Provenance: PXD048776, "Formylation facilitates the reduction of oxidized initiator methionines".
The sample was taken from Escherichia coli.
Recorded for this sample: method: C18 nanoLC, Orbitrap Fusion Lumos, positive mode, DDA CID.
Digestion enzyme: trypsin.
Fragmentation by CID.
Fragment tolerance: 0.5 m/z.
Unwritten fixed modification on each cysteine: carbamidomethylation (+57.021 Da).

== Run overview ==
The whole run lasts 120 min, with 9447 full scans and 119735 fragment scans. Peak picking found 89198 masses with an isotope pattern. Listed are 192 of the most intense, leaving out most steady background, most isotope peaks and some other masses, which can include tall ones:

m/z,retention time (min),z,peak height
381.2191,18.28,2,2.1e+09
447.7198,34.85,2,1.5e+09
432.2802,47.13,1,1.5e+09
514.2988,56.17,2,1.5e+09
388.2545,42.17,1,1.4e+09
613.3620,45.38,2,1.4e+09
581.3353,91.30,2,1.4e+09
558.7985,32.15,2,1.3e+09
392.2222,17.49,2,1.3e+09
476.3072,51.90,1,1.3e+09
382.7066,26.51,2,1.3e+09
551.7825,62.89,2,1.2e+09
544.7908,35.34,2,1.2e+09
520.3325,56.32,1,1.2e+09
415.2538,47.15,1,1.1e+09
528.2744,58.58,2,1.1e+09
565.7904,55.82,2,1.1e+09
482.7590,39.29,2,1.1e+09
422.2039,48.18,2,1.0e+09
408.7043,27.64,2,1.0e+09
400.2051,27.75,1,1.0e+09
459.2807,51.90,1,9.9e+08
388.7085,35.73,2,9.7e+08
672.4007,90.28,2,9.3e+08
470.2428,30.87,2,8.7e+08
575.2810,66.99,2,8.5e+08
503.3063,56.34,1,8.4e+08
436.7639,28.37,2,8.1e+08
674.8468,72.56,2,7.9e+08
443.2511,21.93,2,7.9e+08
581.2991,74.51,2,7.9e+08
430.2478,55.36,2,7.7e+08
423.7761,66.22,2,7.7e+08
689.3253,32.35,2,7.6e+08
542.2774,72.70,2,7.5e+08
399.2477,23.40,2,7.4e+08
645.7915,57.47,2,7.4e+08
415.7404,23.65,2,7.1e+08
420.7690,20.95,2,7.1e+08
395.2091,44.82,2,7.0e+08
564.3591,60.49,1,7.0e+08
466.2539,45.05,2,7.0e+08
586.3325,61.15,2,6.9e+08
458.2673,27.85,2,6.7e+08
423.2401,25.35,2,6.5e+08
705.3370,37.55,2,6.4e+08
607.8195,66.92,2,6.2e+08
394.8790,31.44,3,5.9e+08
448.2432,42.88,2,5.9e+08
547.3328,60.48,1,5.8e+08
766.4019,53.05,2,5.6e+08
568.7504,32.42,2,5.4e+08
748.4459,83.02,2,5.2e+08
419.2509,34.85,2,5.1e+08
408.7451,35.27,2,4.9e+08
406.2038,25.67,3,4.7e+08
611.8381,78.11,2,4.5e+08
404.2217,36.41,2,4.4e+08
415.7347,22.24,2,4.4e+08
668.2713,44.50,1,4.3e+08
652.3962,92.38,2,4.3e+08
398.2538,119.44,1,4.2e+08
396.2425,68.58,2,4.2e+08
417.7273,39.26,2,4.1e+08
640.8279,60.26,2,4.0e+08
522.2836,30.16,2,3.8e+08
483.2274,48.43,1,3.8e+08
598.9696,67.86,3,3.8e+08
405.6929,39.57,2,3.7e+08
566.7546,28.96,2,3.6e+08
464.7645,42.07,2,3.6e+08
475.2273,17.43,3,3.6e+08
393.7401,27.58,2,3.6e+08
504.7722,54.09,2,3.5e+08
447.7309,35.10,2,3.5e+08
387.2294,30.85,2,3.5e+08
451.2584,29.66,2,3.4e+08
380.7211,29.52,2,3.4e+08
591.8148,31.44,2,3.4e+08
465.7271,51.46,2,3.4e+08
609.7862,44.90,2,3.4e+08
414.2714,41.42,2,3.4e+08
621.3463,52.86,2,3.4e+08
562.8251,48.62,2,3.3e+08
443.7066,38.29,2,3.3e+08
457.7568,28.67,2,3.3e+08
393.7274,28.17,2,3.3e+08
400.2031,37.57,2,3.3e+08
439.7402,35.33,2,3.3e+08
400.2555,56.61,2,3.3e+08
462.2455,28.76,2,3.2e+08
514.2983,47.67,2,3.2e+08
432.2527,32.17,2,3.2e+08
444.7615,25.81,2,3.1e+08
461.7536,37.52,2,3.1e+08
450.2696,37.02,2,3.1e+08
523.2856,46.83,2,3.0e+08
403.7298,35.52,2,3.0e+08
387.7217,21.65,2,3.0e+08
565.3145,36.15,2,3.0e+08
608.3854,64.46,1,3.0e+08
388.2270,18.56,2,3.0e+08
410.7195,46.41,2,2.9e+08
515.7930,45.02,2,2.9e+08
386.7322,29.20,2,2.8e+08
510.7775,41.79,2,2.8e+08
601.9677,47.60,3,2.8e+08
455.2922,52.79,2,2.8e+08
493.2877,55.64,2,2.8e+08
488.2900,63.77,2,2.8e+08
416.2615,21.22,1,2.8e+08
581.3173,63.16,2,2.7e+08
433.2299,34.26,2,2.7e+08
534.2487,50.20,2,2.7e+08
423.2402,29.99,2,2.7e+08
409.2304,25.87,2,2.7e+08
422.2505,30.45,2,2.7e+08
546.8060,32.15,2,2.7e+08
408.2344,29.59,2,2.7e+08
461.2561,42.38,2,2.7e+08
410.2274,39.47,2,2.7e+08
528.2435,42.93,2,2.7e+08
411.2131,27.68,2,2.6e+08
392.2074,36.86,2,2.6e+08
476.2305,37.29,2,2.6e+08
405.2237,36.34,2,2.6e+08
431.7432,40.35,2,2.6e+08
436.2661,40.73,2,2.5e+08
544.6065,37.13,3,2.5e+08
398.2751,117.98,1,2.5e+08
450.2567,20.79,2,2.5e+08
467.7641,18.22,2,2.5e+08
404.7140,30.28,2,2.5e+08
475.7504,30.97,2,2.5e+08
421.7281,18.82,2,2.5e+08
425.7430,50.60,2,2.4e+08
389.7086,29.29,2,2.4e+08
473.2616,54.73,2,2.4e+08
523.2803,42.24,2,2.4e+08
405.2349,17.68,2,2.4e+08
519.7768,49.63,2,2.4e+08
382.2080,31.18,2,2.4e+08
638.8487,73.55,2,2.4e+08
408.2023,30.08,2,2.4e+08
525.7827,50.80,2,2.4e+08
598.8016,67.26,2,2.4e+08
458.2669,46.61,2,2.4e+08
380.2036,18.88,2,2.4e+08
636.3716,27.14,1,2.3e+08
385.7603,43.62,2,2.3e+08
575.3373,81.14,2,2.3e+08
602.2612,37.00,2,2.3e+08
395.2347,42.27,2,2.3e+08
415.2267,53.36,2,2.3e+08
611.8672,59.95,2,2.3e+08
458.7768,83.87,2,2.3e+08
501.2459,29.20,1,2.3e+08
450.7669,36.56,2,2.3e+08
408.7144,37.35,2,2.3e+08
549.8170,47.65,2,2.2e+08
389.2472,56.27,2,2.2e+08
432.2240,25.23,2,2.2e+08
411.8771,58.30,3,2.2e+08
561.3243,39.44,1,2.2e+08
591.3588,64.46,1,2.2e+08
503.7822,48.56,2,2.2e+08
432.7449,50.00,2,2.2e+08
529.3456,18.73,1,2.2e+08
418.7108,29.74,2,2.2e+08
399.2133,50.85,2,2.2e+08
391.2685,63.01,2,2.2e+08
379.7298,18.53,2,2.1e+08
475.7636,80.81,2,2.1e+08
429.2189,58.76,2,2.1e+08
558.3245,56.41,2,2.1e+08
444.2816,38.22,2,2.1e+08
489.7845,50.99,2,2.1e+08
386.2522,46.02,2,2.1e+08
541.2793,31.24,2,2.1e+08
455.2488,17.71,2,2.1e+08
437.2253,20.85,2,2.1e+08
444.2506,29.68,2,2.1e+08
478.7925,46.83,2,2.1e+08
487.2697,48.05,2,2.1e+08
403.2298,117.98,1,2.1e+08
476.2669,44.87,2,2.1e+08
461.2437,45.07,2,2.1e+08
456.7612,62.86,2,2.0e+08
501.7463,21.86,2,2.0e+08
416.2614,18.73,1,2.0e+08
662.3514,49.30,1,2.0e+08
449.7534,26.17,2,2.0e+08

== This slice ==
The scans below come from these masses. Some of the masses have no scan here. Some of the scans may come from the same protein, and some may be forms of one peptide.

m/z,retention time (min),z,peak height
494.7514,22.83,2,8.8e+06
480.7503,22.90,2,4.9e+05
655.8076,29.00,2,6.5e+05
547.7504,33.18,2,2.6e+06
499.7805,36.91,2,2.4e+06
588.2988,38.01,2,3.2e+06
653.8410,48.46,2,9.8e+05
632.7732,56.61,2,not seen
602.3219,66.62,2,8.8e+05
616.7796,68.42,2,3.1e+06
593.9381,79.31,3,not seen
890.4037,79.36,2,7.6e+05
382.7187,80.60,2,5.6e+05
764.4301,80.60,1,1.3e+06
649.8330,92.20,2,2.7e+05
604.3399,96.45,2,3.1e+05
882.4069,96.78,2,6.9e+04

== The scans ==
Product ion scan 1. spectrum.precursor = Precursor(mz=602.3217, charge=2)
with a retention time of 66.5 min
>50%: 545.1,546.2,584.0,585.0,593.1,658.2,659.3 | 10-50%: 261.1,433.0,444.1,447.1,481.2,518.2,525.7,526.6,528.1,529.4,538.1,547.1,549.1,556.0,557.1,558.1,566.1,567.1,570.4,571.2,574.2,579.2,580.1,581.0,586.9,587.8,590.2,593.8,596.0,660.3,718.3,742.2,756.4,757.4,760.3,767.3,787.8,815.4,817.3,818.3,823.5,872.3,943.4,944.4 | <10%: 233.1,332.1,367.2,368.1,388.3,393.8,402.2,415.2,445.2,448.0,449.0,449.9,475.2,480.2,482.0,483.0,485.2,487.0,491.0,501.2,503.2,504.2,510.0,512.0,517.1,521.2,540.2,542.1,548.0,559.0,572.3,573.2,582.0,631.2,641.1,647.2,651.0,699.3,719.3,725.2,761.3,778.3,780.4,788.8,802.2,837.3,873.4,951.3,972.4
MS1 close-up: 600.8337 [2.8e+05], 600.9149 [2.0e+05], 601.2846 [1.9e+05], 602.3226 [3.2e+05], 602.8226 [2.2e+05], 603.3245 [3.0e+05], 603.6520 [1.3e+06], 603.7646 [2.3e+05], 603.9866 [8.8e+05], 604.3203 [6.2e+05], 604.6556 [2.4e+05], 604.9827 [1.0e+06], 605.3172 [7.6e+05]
Hits:
1. FLADVITPDGR (confident, 99%)
Annotation: y(6) at 658.2, y(5) at 545.1, precursor-H2O²⁺ at 593.1, y(4) at 444.1, y(9) at 943.4, b(7) at 760.3, y(8) at 872.3, b(2) at 261.1, b(5)-H2O or y(5)-NH3 at 528.1, y(9)+i at 944.4, b(4) at 447.1, y(8)+i at 873.4, a(2) at 233.1, y(4)+i at 445.2, b(7)+i at 761.3, a(6) at 631.2, b(9) at 972.4, b(3) at 332.1

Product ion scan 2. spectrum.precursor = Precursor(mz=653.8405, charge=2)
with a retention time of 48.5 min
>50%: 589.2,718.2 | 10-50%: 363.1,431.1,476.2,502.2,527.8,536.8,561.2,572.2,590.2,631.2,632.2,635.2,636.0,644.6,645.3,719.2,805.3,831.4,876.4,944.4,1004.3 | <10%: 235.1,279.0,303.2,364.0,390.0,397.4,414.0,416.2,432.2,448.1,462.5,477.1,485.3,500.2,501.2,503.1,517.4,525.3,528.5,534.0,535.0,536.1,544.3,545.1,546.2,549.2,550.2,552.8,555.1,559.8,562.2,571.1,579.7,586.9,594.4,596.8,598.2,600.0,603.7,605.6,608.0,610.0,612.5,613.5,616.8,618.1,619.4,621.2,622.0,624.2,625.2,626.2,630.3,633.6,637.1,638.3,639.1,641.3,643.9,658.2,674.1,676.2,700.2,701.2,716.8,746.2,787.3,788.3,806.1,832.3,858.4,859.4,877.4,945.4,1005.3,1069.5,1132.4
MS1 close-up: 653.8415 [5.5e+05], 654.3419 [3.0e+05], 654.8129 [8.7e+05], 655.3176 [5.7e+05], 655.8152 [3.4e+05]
Hits:
1. YAQLLSEAQQR (confident, 99%)
Annotation: y(6) at 718.2, b(5) at 589.2, y(7) at 831.4, precursor-H2O²⁺ at 644.6, y(4) at 502.2, y(5) at 631.2, y(3) at 431.1, y(8) at 944.4, y(6)+i at 719.2, b(4) at 476.2, y(9)²⁺ at 536.8, b(7) at 805.3, b(5)+i at 590.2, b(9) at 1004.3, b(8) at 876.4, b(3) at 363.1, y(9)-H2O²⁺ at 527.8, b(5)-NH3 or y(10)²⁺ at 572.2, y(5)+i at 632.2, b(6) at 676.2, y(7)+i at 832.3, b(7)-H2O at 787.3, y(2) at 303.2, y(6)-H2O at 700.2, y(8)+i at 945.4, b(10) at 1132.4, b(8)-H2O at 858.4, b(8)+i at 877.4, y(3)+i at 432.2, a(4) at 448.1, b(4)+i at 477.1, y(4)+i at 503.1, b(2) at 235.1, b(3)+i at 364.0, b(6)-H2O at 658.2, b(9)+i at 1005.3, b(7)+i at 806.1

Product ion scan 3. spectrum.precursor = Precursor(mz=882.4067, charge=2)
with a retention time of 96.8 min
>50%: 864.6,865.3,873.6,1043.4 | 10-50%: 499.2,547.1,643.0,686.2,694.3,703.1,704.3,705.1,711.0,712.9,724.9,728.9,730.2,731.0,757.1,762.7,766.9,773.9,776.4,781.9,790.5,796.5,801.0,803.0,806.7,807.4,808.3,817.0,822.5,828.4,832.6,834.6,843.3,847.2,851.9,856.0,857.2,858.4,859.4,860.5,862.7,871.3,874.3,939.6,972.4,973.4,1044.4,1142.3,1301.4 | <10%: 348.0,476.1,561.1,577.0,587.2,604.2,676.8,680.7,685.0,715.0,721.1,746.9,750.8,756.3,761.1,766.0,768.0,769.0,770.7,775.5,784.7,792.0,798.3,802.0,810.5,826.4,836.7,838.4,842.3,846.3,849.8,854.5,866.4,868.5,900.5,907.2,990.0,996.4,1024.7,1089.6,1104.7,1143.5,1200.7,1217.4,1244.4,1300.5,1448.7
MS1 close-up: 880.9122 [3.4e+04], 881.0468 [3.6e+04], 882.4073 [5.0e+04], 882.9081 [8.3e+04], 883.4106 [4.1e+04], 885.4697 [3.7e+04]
Hits:
1. ANMFGTVADYFAQSNK (confident, 99%)
Annotation: precursor-H2O²⁺ at 873.6, y(9) at 1043.4, y(9)+i at 1044.4, y(8) at 972.4, y(7) at 857.2, b(7)-H2O at 703.1, y(10) at 1142.3, y(5) at 547.1, y(6) at 694.3, y(8)+i at 973.4, y(7)+i at 858.4, b(8) at 792.0, b(11) at 1217.4, b(9) at 907.2, b(6)-H2O at 604.2, y(10)+i at 1143.5, y(3) at 348.0, b(7) at 721.1, y(12) at 1300.5, y(4) at 476.1

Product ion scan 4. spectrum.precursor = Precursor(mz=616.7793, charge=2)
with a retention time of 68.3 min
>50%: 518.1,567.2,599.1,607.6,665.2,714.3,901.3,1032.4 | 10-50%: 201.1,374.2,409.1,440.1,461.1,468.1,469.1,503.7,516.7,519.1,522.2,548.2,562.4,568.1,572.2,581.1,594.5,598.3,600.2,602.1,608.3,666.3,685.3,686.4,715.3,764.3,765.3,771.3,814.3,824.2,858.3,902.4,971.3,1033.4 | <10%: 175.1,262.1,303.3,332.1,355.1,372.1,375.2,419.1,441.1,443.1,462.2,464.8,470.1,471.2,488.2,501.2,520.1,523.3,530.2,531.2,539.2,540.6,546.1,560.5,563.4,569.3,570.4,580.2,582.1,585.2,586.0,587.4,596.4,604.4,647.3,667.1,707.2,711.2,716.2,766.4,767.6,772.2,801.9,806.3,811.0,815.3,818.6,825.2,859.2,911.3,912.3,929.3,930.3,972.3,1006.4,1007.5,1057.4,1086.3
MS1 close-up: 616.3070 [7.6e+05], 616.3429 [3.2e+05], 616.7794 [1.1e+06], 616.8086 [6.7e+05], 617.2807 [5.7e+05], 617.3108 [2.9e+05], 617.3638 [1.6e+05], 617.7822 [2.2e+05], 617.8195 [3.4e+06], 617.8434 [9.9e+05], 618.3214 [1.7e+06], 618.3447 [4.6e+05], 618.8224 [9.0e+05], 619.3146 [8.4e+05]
Hits:
1. AEMSEYLFDK (confident, 99%)
Annotation: y(8) at 1032.4, precursor-H2O²⁺ at 607.6, y(7) at 901.3, y(8)+i at 1033.4, y(8)²⁺ at 516.7, y(5) at 685.3, y(3) at 409.1, y(6) at 814.3, b(7) at 824.2, y(7)+i at 902.4, b(2) at 201.1, y(4) at 522.2, y(9)²⁺ at 581.1, b(8) at 971.3, y(9)-H2O²⁺ at 572.2, b(5) at 548.2, y(5)+i at 686.4, b(5)-H2O at 530.2, y(2) at 262.1, b(4) at 419.1, b(9) at 1086.3, b(7)+i at 825.2, b(7)-H2O at 806.3, b(3) at 332.1, y(6)+i at 815.3, b(6) at 711.2, y(4)+i at 523.3, b(8)+i at 972.3

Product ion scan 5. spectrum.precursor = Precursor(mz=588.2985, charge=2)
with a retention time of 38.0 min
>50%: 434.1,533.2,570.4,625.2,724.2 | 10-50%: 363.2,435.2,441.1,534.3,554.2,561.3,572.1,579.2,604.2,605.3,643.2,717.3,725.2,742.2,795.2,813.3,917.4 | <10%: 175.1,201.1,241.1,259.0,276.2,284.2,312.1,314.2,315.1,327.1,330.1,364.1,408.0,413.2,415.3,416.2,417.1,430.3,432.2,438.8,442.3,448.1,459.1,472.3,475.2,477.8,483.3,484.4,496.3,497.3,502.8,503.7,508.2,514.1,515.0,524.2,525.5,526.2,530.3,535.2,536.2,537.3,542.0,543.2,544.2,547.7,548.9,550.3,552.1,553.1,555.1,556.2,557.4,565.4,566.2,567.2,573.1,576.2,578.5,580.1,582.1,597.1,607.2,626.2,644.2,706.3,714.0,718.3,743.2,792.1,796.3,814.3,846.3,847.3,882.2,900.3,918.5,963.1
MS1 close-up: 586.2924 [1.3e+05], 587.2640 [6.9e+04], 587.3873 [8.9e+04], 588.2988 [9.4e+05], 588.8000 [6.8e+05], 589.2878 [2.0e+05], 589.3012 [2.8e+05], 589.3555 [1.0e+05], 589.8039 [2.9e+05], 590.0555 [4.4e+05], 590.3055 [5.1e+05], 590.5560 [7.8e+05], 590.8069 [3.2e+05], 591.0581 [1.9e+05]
Hits:
1. EEAELAVASTR (confident, 99%)
Annotation: y(4) at 434.1, b(7)-H2O at 724.2, y(5) at 533.2, b(6)-H2O at 625.2, y(6) at 604.2, precursor-H2O²⁺ at 579.2, y(3) at 363.2, b(5)-H2O at 554.2, y(7) at 717.3, b(8)-H2O at 795.2, y(5)+i at 534.3, b(7) at 742.2, b(8) at 813.3, y(4)+i at 435.2, b(4)-H2O at 441.1, b(7)-H2O+i at 725.2, y(9) at 917.4, y(6)+i at 605.3, b(5) at 572.1, b(6) at 643.2, b(6)-H2O+i at 626.2, y(8) at 846.3, b(8)-H2O+i at 796.3, y(2) at 276.2, a(5) at 544.2, y(7)+i at 718.3, b(3)-H2O at 312.1, y(8)+i at 847.3, b(5)-H2O+i at 555.1, b(5)+i at 573.1, b(7)+i at 743.2, b(9)-H2O at 882.2, b(8)+i at 814.3, b(4)-H2O+i at 442.3, y(9)+i at 918.5, b(6)+i at 644.2, y(3)+i at 364.1

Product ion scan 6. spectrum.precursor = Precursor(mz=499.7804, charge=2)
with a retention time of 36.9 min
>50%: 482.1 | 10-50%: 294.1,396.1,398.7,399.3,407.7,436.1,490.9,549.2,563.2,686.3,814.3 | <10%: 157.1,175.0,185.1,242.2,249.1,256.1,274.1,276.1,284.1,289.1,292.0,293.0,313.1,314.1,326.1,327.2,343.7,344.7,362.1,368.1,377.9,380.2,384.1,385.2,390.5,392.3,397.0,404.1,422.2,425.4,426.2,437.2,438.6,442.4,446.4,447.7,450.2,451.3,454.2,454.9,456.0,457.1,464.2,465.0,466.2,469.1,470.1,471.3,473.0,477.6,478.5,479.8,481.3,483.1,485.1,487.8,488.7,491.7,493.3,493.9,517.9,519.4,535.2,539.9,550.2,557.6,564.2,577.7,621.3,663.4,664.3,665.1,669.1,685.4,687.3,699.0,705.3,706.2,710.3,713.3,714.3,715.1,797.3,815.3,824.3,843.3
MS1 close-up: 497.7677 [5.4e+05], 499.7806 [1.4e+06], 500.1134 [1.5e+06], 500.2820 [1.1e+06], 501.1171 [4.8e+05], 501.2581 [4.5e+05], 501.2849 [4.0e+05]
Hits:
1. AIQHIFNR (confident, 99%)
Annotation: y(5) at 686.3, precursor-H2O²⁺ at 490.9, y(3) at 436.1, y(4) at 549.2, y(6) at 814.3, b(5) at 563.2, y(6)²⁺ at 407.7, y(5)+i at 687.3, y(5)²⁺ at 343.7, b(4) at 450.2, y(6)+i at 815.3, y(4)+i at 550.2, y(3)+i at 437.2, b(3) at 313.1, y(2) at 289.1, a(4) at 422.2, y(6)-NH3 at 797.3, b(2) at 185.1, b(6) at 710.3, a(5) at 535.2, b(5)+i at 564.2, y(1) at 175.0

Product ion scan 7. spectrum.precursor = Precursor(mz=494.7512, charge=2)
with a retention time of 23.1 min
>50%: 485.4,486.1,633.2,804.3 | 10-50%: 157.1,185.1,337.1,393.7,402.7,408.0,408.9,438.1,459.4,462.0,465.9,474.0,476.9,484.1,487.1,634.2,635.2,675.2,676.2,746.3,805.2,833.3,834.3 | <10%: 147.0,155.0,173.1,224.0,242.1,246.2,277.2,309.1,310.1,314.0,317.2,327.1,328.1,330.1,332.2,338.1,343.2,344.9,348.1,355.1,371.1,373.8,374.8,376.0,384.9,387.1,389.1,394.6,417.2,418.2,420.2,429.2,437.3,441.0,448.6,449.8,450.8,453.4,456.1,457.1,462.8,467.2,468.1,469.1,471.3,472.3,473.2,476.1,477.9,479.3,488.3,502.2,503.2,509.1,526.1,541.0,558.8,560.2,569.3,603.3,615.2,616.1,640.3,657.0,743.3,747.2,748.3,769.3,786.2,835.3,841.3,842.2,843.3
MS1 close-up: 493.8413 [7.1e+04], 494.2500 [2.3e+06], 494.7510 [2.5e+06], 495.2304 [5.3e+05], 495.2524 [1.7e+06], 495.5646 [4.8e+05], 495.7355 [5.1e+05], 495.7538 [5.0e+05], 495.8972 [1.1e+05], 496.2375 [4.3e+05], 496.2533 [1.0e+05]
Hits:
1. ALEN(deam)GEQVK (confident, 98%)
Annotation: y(7) at 804.3, precursor-H2O²⁺ at 485.4, y(6) at 675.2, y(8)²⁺ at 459.4, y(7)²⁺ at 402.7, y(7)+i at 805.2, b(2) at 185.1, a(2) at 157.1, y(6)+i at 676.2, y(7)-H2O at 786.2, b(8) at 842.2, y(5) at 560.2, b(3) at 314.0, b(4) at 429.2, y(2) at 246.2, b(6) at 615.2, b(5)-NH3 at 469.1, y(1) at 147.0, b(7) at 743.3

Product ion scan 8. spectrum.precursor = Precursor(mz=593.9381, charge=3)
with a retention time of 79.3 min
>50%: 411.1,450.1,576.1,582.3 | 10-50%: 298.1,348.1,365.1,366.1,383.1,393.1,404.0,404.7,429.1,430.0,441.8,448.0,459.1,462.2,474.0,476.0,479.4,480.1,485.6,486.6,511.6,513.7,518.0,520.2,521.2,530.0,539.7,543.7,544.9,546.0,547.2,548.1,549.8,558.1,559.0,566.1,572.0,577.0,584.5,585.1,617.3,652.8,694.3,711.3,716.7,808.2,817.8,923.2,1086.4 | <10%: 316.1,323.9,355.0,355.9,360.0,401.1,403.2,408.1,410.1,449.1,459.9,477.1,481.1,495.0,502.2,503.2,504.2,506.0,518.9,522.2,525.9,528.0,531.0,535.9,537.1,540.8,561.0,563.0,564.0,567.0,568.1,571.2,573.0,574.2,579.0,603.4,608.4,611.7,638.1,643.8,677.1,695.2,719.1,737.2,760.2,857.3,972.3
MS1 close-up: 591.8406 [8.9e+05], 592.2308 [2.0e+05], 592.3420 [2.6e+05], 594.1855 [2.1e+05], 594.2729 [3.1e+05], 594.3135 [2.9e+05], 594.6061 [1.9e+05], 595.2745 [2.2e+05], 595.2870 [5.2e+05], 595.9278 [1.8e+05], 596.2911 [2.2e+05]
Compared with scan 3, the neutral mass is about 15.99 Da heavier. The peaks in common include that scan's y(3), y(4), y(5), y(6), y(7) and y(8). Shifted by that mass: that scan's b(7) to 737.2, b(9) to 923.2.
Hits:
1. ANM(ox)FGTVADYFAQSNK (confident, 99%)
Annotation: y(7)²⁺ at 429.1, y(4) at 476.0, b(10)²⁺ at 543.7, b(11)²⁺ at 617.3, y(6) at 694.3, y(5) at 547.2, b(12)²⁺ at 652.8, b(9) at 923.2, y(10)²⁺ at 572.0, b(5)-NH3 at 520.2, y(3) at 348.1, b(10) at 1086.4, b(4) at 480.1, b(8)²⁺ at 404.7, b(9)²⁺ or b(4)-H2O at 462.2, b(13)²⁺ at 716.7, b(8) or b(15)-H2O²⁺ at 808.2, b(14)²⁺ at 760.2, y(8) at 972.3, y(4)+i at 477.1, b(7) at 737.2, b(6) at 638.1, b(12)-H2O²⁺ at 643.8, y(7) at 857.3, y(6)+i at 695.2

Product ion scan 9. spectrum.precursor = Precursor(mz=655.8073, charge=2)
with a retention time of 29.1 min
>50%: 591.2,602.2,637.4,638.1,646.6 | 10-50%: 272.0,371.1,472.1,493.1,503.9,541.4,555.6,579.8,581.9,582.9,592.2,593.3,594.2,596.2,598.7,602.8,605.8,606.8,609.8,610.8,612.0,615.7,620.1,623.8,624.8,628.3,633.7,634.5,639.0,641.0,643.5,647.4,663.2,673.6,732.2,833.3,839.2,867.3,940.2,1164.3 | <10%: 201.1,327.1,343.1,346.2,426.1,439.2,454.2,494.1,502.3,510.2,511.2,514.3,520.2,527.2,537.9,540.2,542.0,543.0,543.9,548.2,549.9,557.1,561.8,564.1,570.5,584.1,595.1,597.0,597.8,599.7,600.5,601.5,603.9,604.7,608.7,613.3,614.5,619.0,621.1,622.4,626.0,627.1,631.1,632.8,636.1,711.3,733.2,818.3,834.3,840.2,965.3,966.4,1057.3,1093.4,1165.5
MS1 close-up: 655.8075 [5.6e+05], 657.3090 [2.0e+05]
Hits:
1. AEAVTCAVM(diox)QAK (leaning, 80%)
Annotation: precursor-H2O²⁺ at 646.6, y(5)-NH3 at 591.2, y(5)-NH3+i at 592.2, y(8) at 940.2, b(11) at 1164.3, b(5) at 472.1, b(3) at 272.0, y(7) at 839.2, b(4) at 371.1, y(3) at 346.2, b(2) or y(2)-NH3 at 201.1, b(11)+i at 1165.5, y(7)+i at 840.2, b(5)-H2O at 454.2, a(4) at 343.1, b(9) at 965.3, y(9)²⁺ at 520.2

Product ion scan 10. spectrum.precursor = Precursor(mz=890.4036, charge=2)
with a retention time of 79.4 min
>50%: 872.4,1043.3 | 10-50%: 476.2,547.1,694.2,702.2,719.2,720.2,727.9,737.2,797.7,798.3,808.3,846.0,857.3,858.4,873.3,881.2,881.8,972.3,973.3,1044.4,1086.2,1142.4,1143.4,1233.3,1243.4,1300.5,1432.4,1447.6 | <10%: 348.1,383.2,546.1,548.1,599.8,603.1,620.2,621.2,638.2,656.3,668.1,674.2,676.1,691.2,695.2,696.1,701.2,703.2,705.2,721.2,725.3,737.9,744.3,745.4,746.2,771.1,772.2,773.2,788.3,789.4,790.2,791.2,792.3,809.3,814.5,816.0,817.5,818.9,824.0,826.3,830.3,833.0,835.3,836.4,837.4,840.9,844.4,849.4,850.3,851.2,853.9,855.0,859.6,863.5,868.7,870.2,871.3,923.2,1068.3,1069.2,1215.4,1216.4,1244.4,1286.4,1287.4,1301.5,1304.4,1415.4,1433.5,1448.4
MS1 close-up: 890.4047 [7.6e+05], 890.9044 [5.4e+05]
Same neutral mass as scan 8, in a different charge state and at about the same time. Shared peaks include that scan's b(9), b(10), y(3), y(4), y(5), y(6), y(7) and y(8).
Hits:
1. ANM(ox)FGTVADYFAQSNK (confident, 99%)
Annotation: y(9) at 1043.3, y(8) at 972.3, y(9)+i at 1044.4, precursor-H2O²⁺ at 881.2, y(10) at 1142.4, b(7)-NH3 at 720.2, y(12) at 1300.5, y(5) at 547.1, y(7) at 857.3, y(6) at 694.2, b(7)-H2O at 719.2, y(14)²⁺ at 797.7, y(13) at 1447.6, b(8) at 808.3, b(7) at 737.2, b(13) at 1432.4, y(11) at 1243.4, b(11) at 1233.3, b(10) at 1086.2, y(8)+i at 973.3, y(4) at 476.2, y(10)+i at 1143.4, b(8)-NH3 at 791.2, b(10)-H2O at 1068.3, b(9) at 923.2, b(8)-H2O at 790.2, y(12)+i at 1301.5, b(12) at 1304.4, b(13)+i at 1433.5, y(3) at 348.1, b(6)-H2O at 620.2, y(13)+i at 1448.4, b(7)-NH3+i at 721.2, b(13)-NH3 at 1415.4, b(8)+i at 809.3, b(11)-H2O at 1215.4, b(8)-NH3+i at 792.3, y(11)+i at 1244.4, y(6)+i at 695.2, b(12)-NH3 at 1287.4, b(6) at 638.2, y(5)+i at 548.1, b(12)-H2O at 1286.4

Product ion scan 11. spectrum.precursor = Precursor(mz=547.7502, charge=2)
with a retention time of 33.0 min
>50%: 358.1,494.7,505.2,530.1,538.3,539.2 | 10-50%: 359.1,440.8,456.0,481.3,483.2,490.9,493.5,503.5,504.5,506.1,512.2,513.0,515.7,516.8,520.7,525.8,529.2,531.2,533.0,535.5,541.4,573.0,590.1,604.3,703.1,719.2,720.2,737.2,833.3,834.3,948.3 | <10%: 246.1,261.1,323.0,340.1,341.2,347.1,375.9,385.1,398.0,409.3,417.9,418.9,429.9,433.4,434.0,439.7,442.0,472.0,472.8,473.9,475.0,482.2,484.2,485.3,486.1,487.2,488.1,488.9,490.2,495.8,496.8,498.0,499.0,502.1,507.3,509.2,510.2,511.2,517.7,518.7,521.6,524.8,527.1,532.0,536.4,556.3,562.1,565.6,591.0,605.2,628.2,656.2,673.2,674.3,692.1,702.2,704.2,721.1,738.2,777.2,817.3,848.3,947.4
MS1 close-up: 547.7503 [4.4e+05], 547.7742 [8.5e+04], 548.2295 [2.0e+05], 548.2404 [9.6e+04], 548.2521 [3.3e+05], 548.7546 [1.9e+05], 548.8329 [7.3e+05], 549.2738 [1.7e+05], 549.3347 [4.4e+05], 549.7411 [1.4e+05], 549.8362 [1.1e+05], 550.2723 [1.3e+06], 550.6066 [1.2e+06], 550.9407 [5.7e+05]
Hits:
1. M(ox)NNDVFPNK (confident, 99%)
Annotation: y(3) at 358.1, precursor-H2O²⁺ at 538.3, y(4) at 505.2, b(6) at 737.2, b(6)-NH3 at 720.2, b(5) at 590.1, b(4) at 490.9, y(5) at 604.3, b(6)-H2O or y(6) at 719.2, b(7) at 834.3, y(4)+i at 506.1, b(8) at 948.3, y(7) at 833.3, b(5)-NH3 at 573.0, y(8) at 947.4, b(6)+i at 738.2, b(3) at 375.9, b(6)-NH3+i at 721.1, b(7)-NH3 at 817.3, b(5)+i at 591.0, y(3)-H2O at 340.1, y(2) at 261.1, y(5)+i at 605.2

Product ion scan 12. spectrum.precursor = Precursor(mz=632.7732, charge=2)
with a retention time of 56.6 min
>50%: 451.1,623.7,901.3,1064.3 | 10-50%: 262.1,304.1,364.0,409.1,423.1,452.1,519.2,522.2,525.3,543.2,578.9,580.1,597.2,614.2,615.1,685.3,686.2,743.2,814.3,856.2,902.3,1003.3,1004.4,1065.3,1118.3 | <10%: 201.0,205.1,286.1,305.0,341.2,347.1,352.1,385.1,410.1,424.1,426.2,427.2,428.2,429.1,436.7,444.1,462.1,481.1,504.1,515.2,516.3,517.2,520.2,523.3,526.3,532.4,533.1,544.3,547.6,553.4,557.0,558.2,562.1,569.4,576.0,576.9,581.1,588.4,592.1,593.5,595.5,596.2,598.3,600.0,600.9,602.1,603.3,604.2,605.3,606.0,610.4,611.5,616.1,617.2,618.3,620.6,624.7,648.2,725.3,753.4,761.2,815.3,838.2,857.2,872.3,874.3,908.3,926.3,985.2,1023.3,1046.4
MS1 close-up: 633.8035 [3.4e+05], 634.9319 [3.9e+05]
Compared with scan 4, the neutral mass is about 31.99 Da heavier. Recurring here: scan 4's b(2), y(2), y(3), y(4), y(5), y(6) and y(7). Shifted by that mass: that scan's b(3) to 364.0, b(5) to 580.1, b(6) to 743.2, b(7) to 856.2, b(8) to 1003.3.
Hits:
1. AEM(diox)SEYLFDK (fairly confident, 90%)
Annotation: b(4) or y(7)²⁺ at 451.1, y(8) at 1064.3, precursor-H2O²⁺ at 623.7, y(7) at 901.3, y(5) at 685.3, y(3) at 409.1, y(8)+i at 1065.3, a(4) at 423.1, b(7) at 856.2, y(4) at 522.2, b(5) at 580.1, b(8) at 1003.3, b(3) at 364.0, y(5)+i at 686.2, b(8)+i at 1004.4, y(7)+i at 902.3, y(2) at 262.1, y(9)²⁺ at 597.2, b(9) at 1118.3, y(6) at 814.3, b(6) at 743.2, b(5)-H2O at 562.1, b(2) at 201.0, y(4)+i at 523.3, b(7)-H2O at 838.2, b(7)+i at 857.2, y(3)+i at 410.1, b(5)+i at 581.1, y(8)-H2O at 1046.4, y(6)+i at 815.3, b(8)-H2O at 985.2

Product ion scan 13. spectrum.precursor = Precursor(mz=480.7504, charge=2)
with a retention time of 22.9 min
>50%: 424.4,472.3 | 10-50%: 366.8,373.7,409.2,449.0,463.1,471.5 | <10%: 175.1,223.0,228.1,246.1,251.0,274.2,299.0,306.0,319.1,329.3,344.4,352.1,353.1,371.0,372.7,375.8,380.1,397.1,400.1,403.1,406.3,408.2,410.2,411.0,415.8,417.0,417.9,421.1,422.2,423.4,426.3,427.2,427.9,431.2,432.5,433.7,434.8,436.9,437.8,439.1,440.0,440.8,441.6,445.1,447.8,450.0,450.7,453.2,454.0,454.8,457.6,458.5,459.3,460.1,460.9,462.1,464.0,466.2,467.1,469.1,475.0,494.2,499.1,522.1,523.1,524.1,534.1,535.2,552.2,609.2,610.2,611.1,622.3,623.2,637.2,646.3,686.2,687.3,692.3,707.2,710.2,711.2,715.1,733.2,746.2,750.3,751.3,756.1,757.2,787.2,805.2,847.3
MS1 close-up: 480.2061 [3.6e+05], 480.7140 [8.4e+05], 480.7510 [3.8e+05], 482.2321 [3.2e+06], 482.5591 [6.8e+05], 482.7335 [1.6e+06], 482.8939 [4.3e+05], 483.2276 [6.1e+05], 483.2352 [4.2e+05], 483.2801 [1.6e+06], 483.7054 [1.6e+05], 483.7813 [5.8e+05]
Hits:
1. IPQQGM(diox)VR (fairly confident, 90%)
Annotation: y(7)²⁺ at 424.4, precursor-H2O²⁺ at 471.5, y(6) at 750.3, y(4) at 494.2, y(5) at 622.3, b(4) at 467.1, y(6)+i at 751.3, b(6) at 687.3, y(2) at 274.2

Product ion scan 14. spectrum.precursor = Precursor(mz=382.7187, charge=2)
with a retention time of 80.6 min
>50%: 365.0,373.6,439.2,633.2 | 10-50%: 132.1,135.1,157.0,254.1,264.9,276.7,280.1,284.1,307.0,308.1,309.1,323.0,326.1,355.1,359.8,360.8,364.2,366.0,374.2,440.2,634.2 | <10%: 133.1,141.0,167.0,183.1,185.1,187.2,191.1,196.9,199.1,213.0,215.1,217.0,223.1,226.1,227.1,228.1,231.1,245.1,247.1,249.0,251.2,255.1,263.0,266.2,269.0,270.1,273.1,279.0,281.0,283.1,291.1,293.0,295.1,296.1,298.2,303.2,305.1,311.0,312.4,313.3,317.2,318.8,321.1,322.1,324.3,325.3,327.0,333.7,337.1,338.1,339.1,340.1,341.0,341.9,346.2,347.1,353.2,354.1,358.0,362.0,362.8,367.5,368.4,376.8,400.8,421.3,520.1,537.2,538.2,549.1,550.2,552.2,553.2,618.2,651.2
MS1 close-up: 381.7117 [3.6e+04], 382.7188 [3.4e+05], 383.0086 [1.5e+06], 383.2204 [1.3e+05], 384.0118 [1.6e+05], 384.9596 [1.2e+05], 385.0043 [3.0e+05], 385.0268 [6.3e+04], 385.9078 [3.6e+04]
Hits:
1. (pyro)-QTLGHIL (fairly confident, 85%)
Annotation: y(4) at 439.2, b(6) at 633.2, precursor-H2O²⁺ at 373.6, y(5)²⁺ at 276.7, b(3)-H2O at 308.1, b(6)+i at 634.2, y(4)+i at 440.2, b(3) at 326.1, y(1) at 132.1, y(3)-H2O at 364.2, y(5) at 552.2, a(3) at 298.2, b(2) at 213.0, y(2) at 245.1, b(5) at 520.1, a(2) at 185.1, y(5)+i at 553.2

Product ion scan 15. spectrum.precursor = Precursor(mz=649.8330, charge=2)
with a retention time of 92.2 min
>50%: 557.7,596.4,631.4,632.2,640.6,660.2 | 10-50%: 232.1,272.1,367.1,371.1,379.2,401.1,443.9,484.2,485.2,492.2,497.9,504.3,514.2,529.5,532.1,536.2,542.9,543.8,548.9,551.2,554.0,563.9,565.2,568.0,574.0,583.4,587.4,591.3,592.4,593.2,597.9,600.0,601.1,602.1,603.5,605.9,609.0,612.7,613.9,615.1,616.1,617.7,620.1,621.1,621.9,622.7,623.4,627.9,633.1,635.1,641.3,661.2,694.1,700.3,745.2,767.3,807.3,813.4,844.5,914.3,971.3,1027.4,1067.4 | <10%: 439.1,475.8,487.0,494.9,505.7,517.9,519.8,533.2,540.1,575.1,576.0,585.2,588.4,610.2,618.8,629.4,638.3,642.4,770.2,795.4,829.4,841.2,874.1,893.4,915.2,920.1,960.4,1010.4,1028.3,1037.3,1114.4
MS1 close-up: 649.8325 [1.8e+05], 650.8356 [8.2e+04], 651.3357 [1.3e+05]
Hits:
1. ALSLFCVIM(diox)GR (fairly confident, 85%)
Annotation: precursor-H2O²⁺ at 640.6, y(9)²⁺ at 557.7, b(5) at 532.1, y(8)²⁺ or b(5)-H2O at 514.2, y(8) at 1027.4, y(7) at 914.3, b(9) at 1067.4, y(6) at 767.3, y(2) at 232.1, b(4)-H2O at 367.1, b(3) at 272.1, y(9) at 1114.4, y(7)+i at 915.2, y(8)+i at 1028.3, b(5)+i at 533.2

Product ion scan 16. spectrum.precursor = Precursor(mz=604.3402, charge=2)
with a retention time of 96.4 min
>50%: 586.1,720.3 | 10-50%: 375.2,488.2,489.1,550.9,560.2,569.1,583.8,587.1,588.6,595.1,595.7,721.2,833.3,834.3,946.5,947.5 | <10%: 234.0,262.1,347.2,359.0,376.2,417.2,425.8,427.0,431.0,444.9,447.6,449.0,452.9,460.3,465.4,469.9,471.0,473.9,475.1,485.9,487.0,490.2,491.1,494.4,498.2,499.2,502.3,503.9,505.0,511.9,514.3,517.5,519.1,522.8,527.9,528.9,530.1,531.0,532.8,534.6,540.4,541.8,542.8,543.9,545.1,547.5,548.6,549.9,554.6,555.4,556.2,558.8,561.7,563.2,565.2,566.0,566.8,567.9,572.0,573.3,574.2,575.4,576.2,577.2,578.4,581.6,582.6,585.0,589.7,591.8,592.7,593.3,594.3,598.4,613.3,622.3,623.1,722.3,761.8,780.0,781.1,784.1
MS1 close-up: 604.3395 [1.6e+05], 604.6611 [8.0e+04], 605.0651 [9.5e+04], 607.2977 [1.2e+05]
Hits:
1. NFLIPFVETK (fairly confident, 90%)
Annotation: y(6) at 720.3, b(4) at 488.2, b(3) at 375.2, y(7) at 833.3, y(8) at 946.5, precursor-H2O²⁺ at 595.1, y(6)+i at 721.2, y(8)+i at 947.5, y(7)+i at 834.3, b(4)+i at 489.1, a(2) at 234.0, b(2) at 262.1, b(3)+i at 376.2, a(4) at 460.3, a(3) at 347.2

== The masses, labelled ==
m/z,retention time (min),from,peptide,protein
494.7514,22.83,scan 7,ALEN(deam)GEQVK,ihfA
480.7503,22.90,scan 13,IPQQGM(diox)VR,pspC
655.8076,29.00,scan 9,AEAVTCAVM(diox)QAK (uncertain),"murE, if the peptide is right"
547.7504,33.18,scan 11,M(ox)NNDVFPNK,garL
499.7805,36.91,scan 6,AIQHIFNR,garL
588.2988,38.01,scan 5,EEAELAVASTR,garL
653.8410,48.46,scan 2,YAQLLSEAQQR,sfsA
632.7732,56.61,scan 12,AEM(diox)SEYLFDK,ihfA
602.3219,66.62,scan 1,FLADVITPDGR,sfsA
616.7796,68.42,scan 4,AEMSEYLFDK,ihfA
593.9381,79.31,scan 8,ANM(ox)FGTVADYFAQSNK,garL
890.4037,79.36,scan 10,ANM(ox)FGTVADYFAQSNK,garL
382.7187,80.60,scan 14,(pyro)-QTLGHIL,glk
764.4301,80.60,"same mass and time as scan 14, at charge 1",(pyro)-QTLGHIL,glk
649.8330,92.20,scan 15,ALSLFCVIM(diox)GR,glk
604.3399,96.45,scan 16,NFLIPFVETK,garL
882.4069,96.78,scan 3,ANMFGTVADYFAQSNK,garL

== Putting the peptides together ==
- Scans 1 and 2: 2 peptides of Sugar fermentation stimulation protein A (sfsA, P0A824). These scans cover residues 19-29 and 198-208 of its 234 residues.
- Scans 3, 5, 6, 8, 10, 11 and 16: 5 peptides of 5-keto-4-deoxy-D-glucarate aldolase (garL, P23522). These scans cover residues 1-9, 94-114, 129-144 and 198-205 of its 256 residues.
- Scans 4, 7 and 12: 2 peptides of Integration host factor subunit alpha (ihfA, P0A6X9). These scans cover residues 6-15 and 37-45 of its 99 residues.
- Scans 14 and 15: 2 peptides of Glucokinase (glk, P0A6V9). These scans cover residues 233-243 and 315-321 of its 321 residues.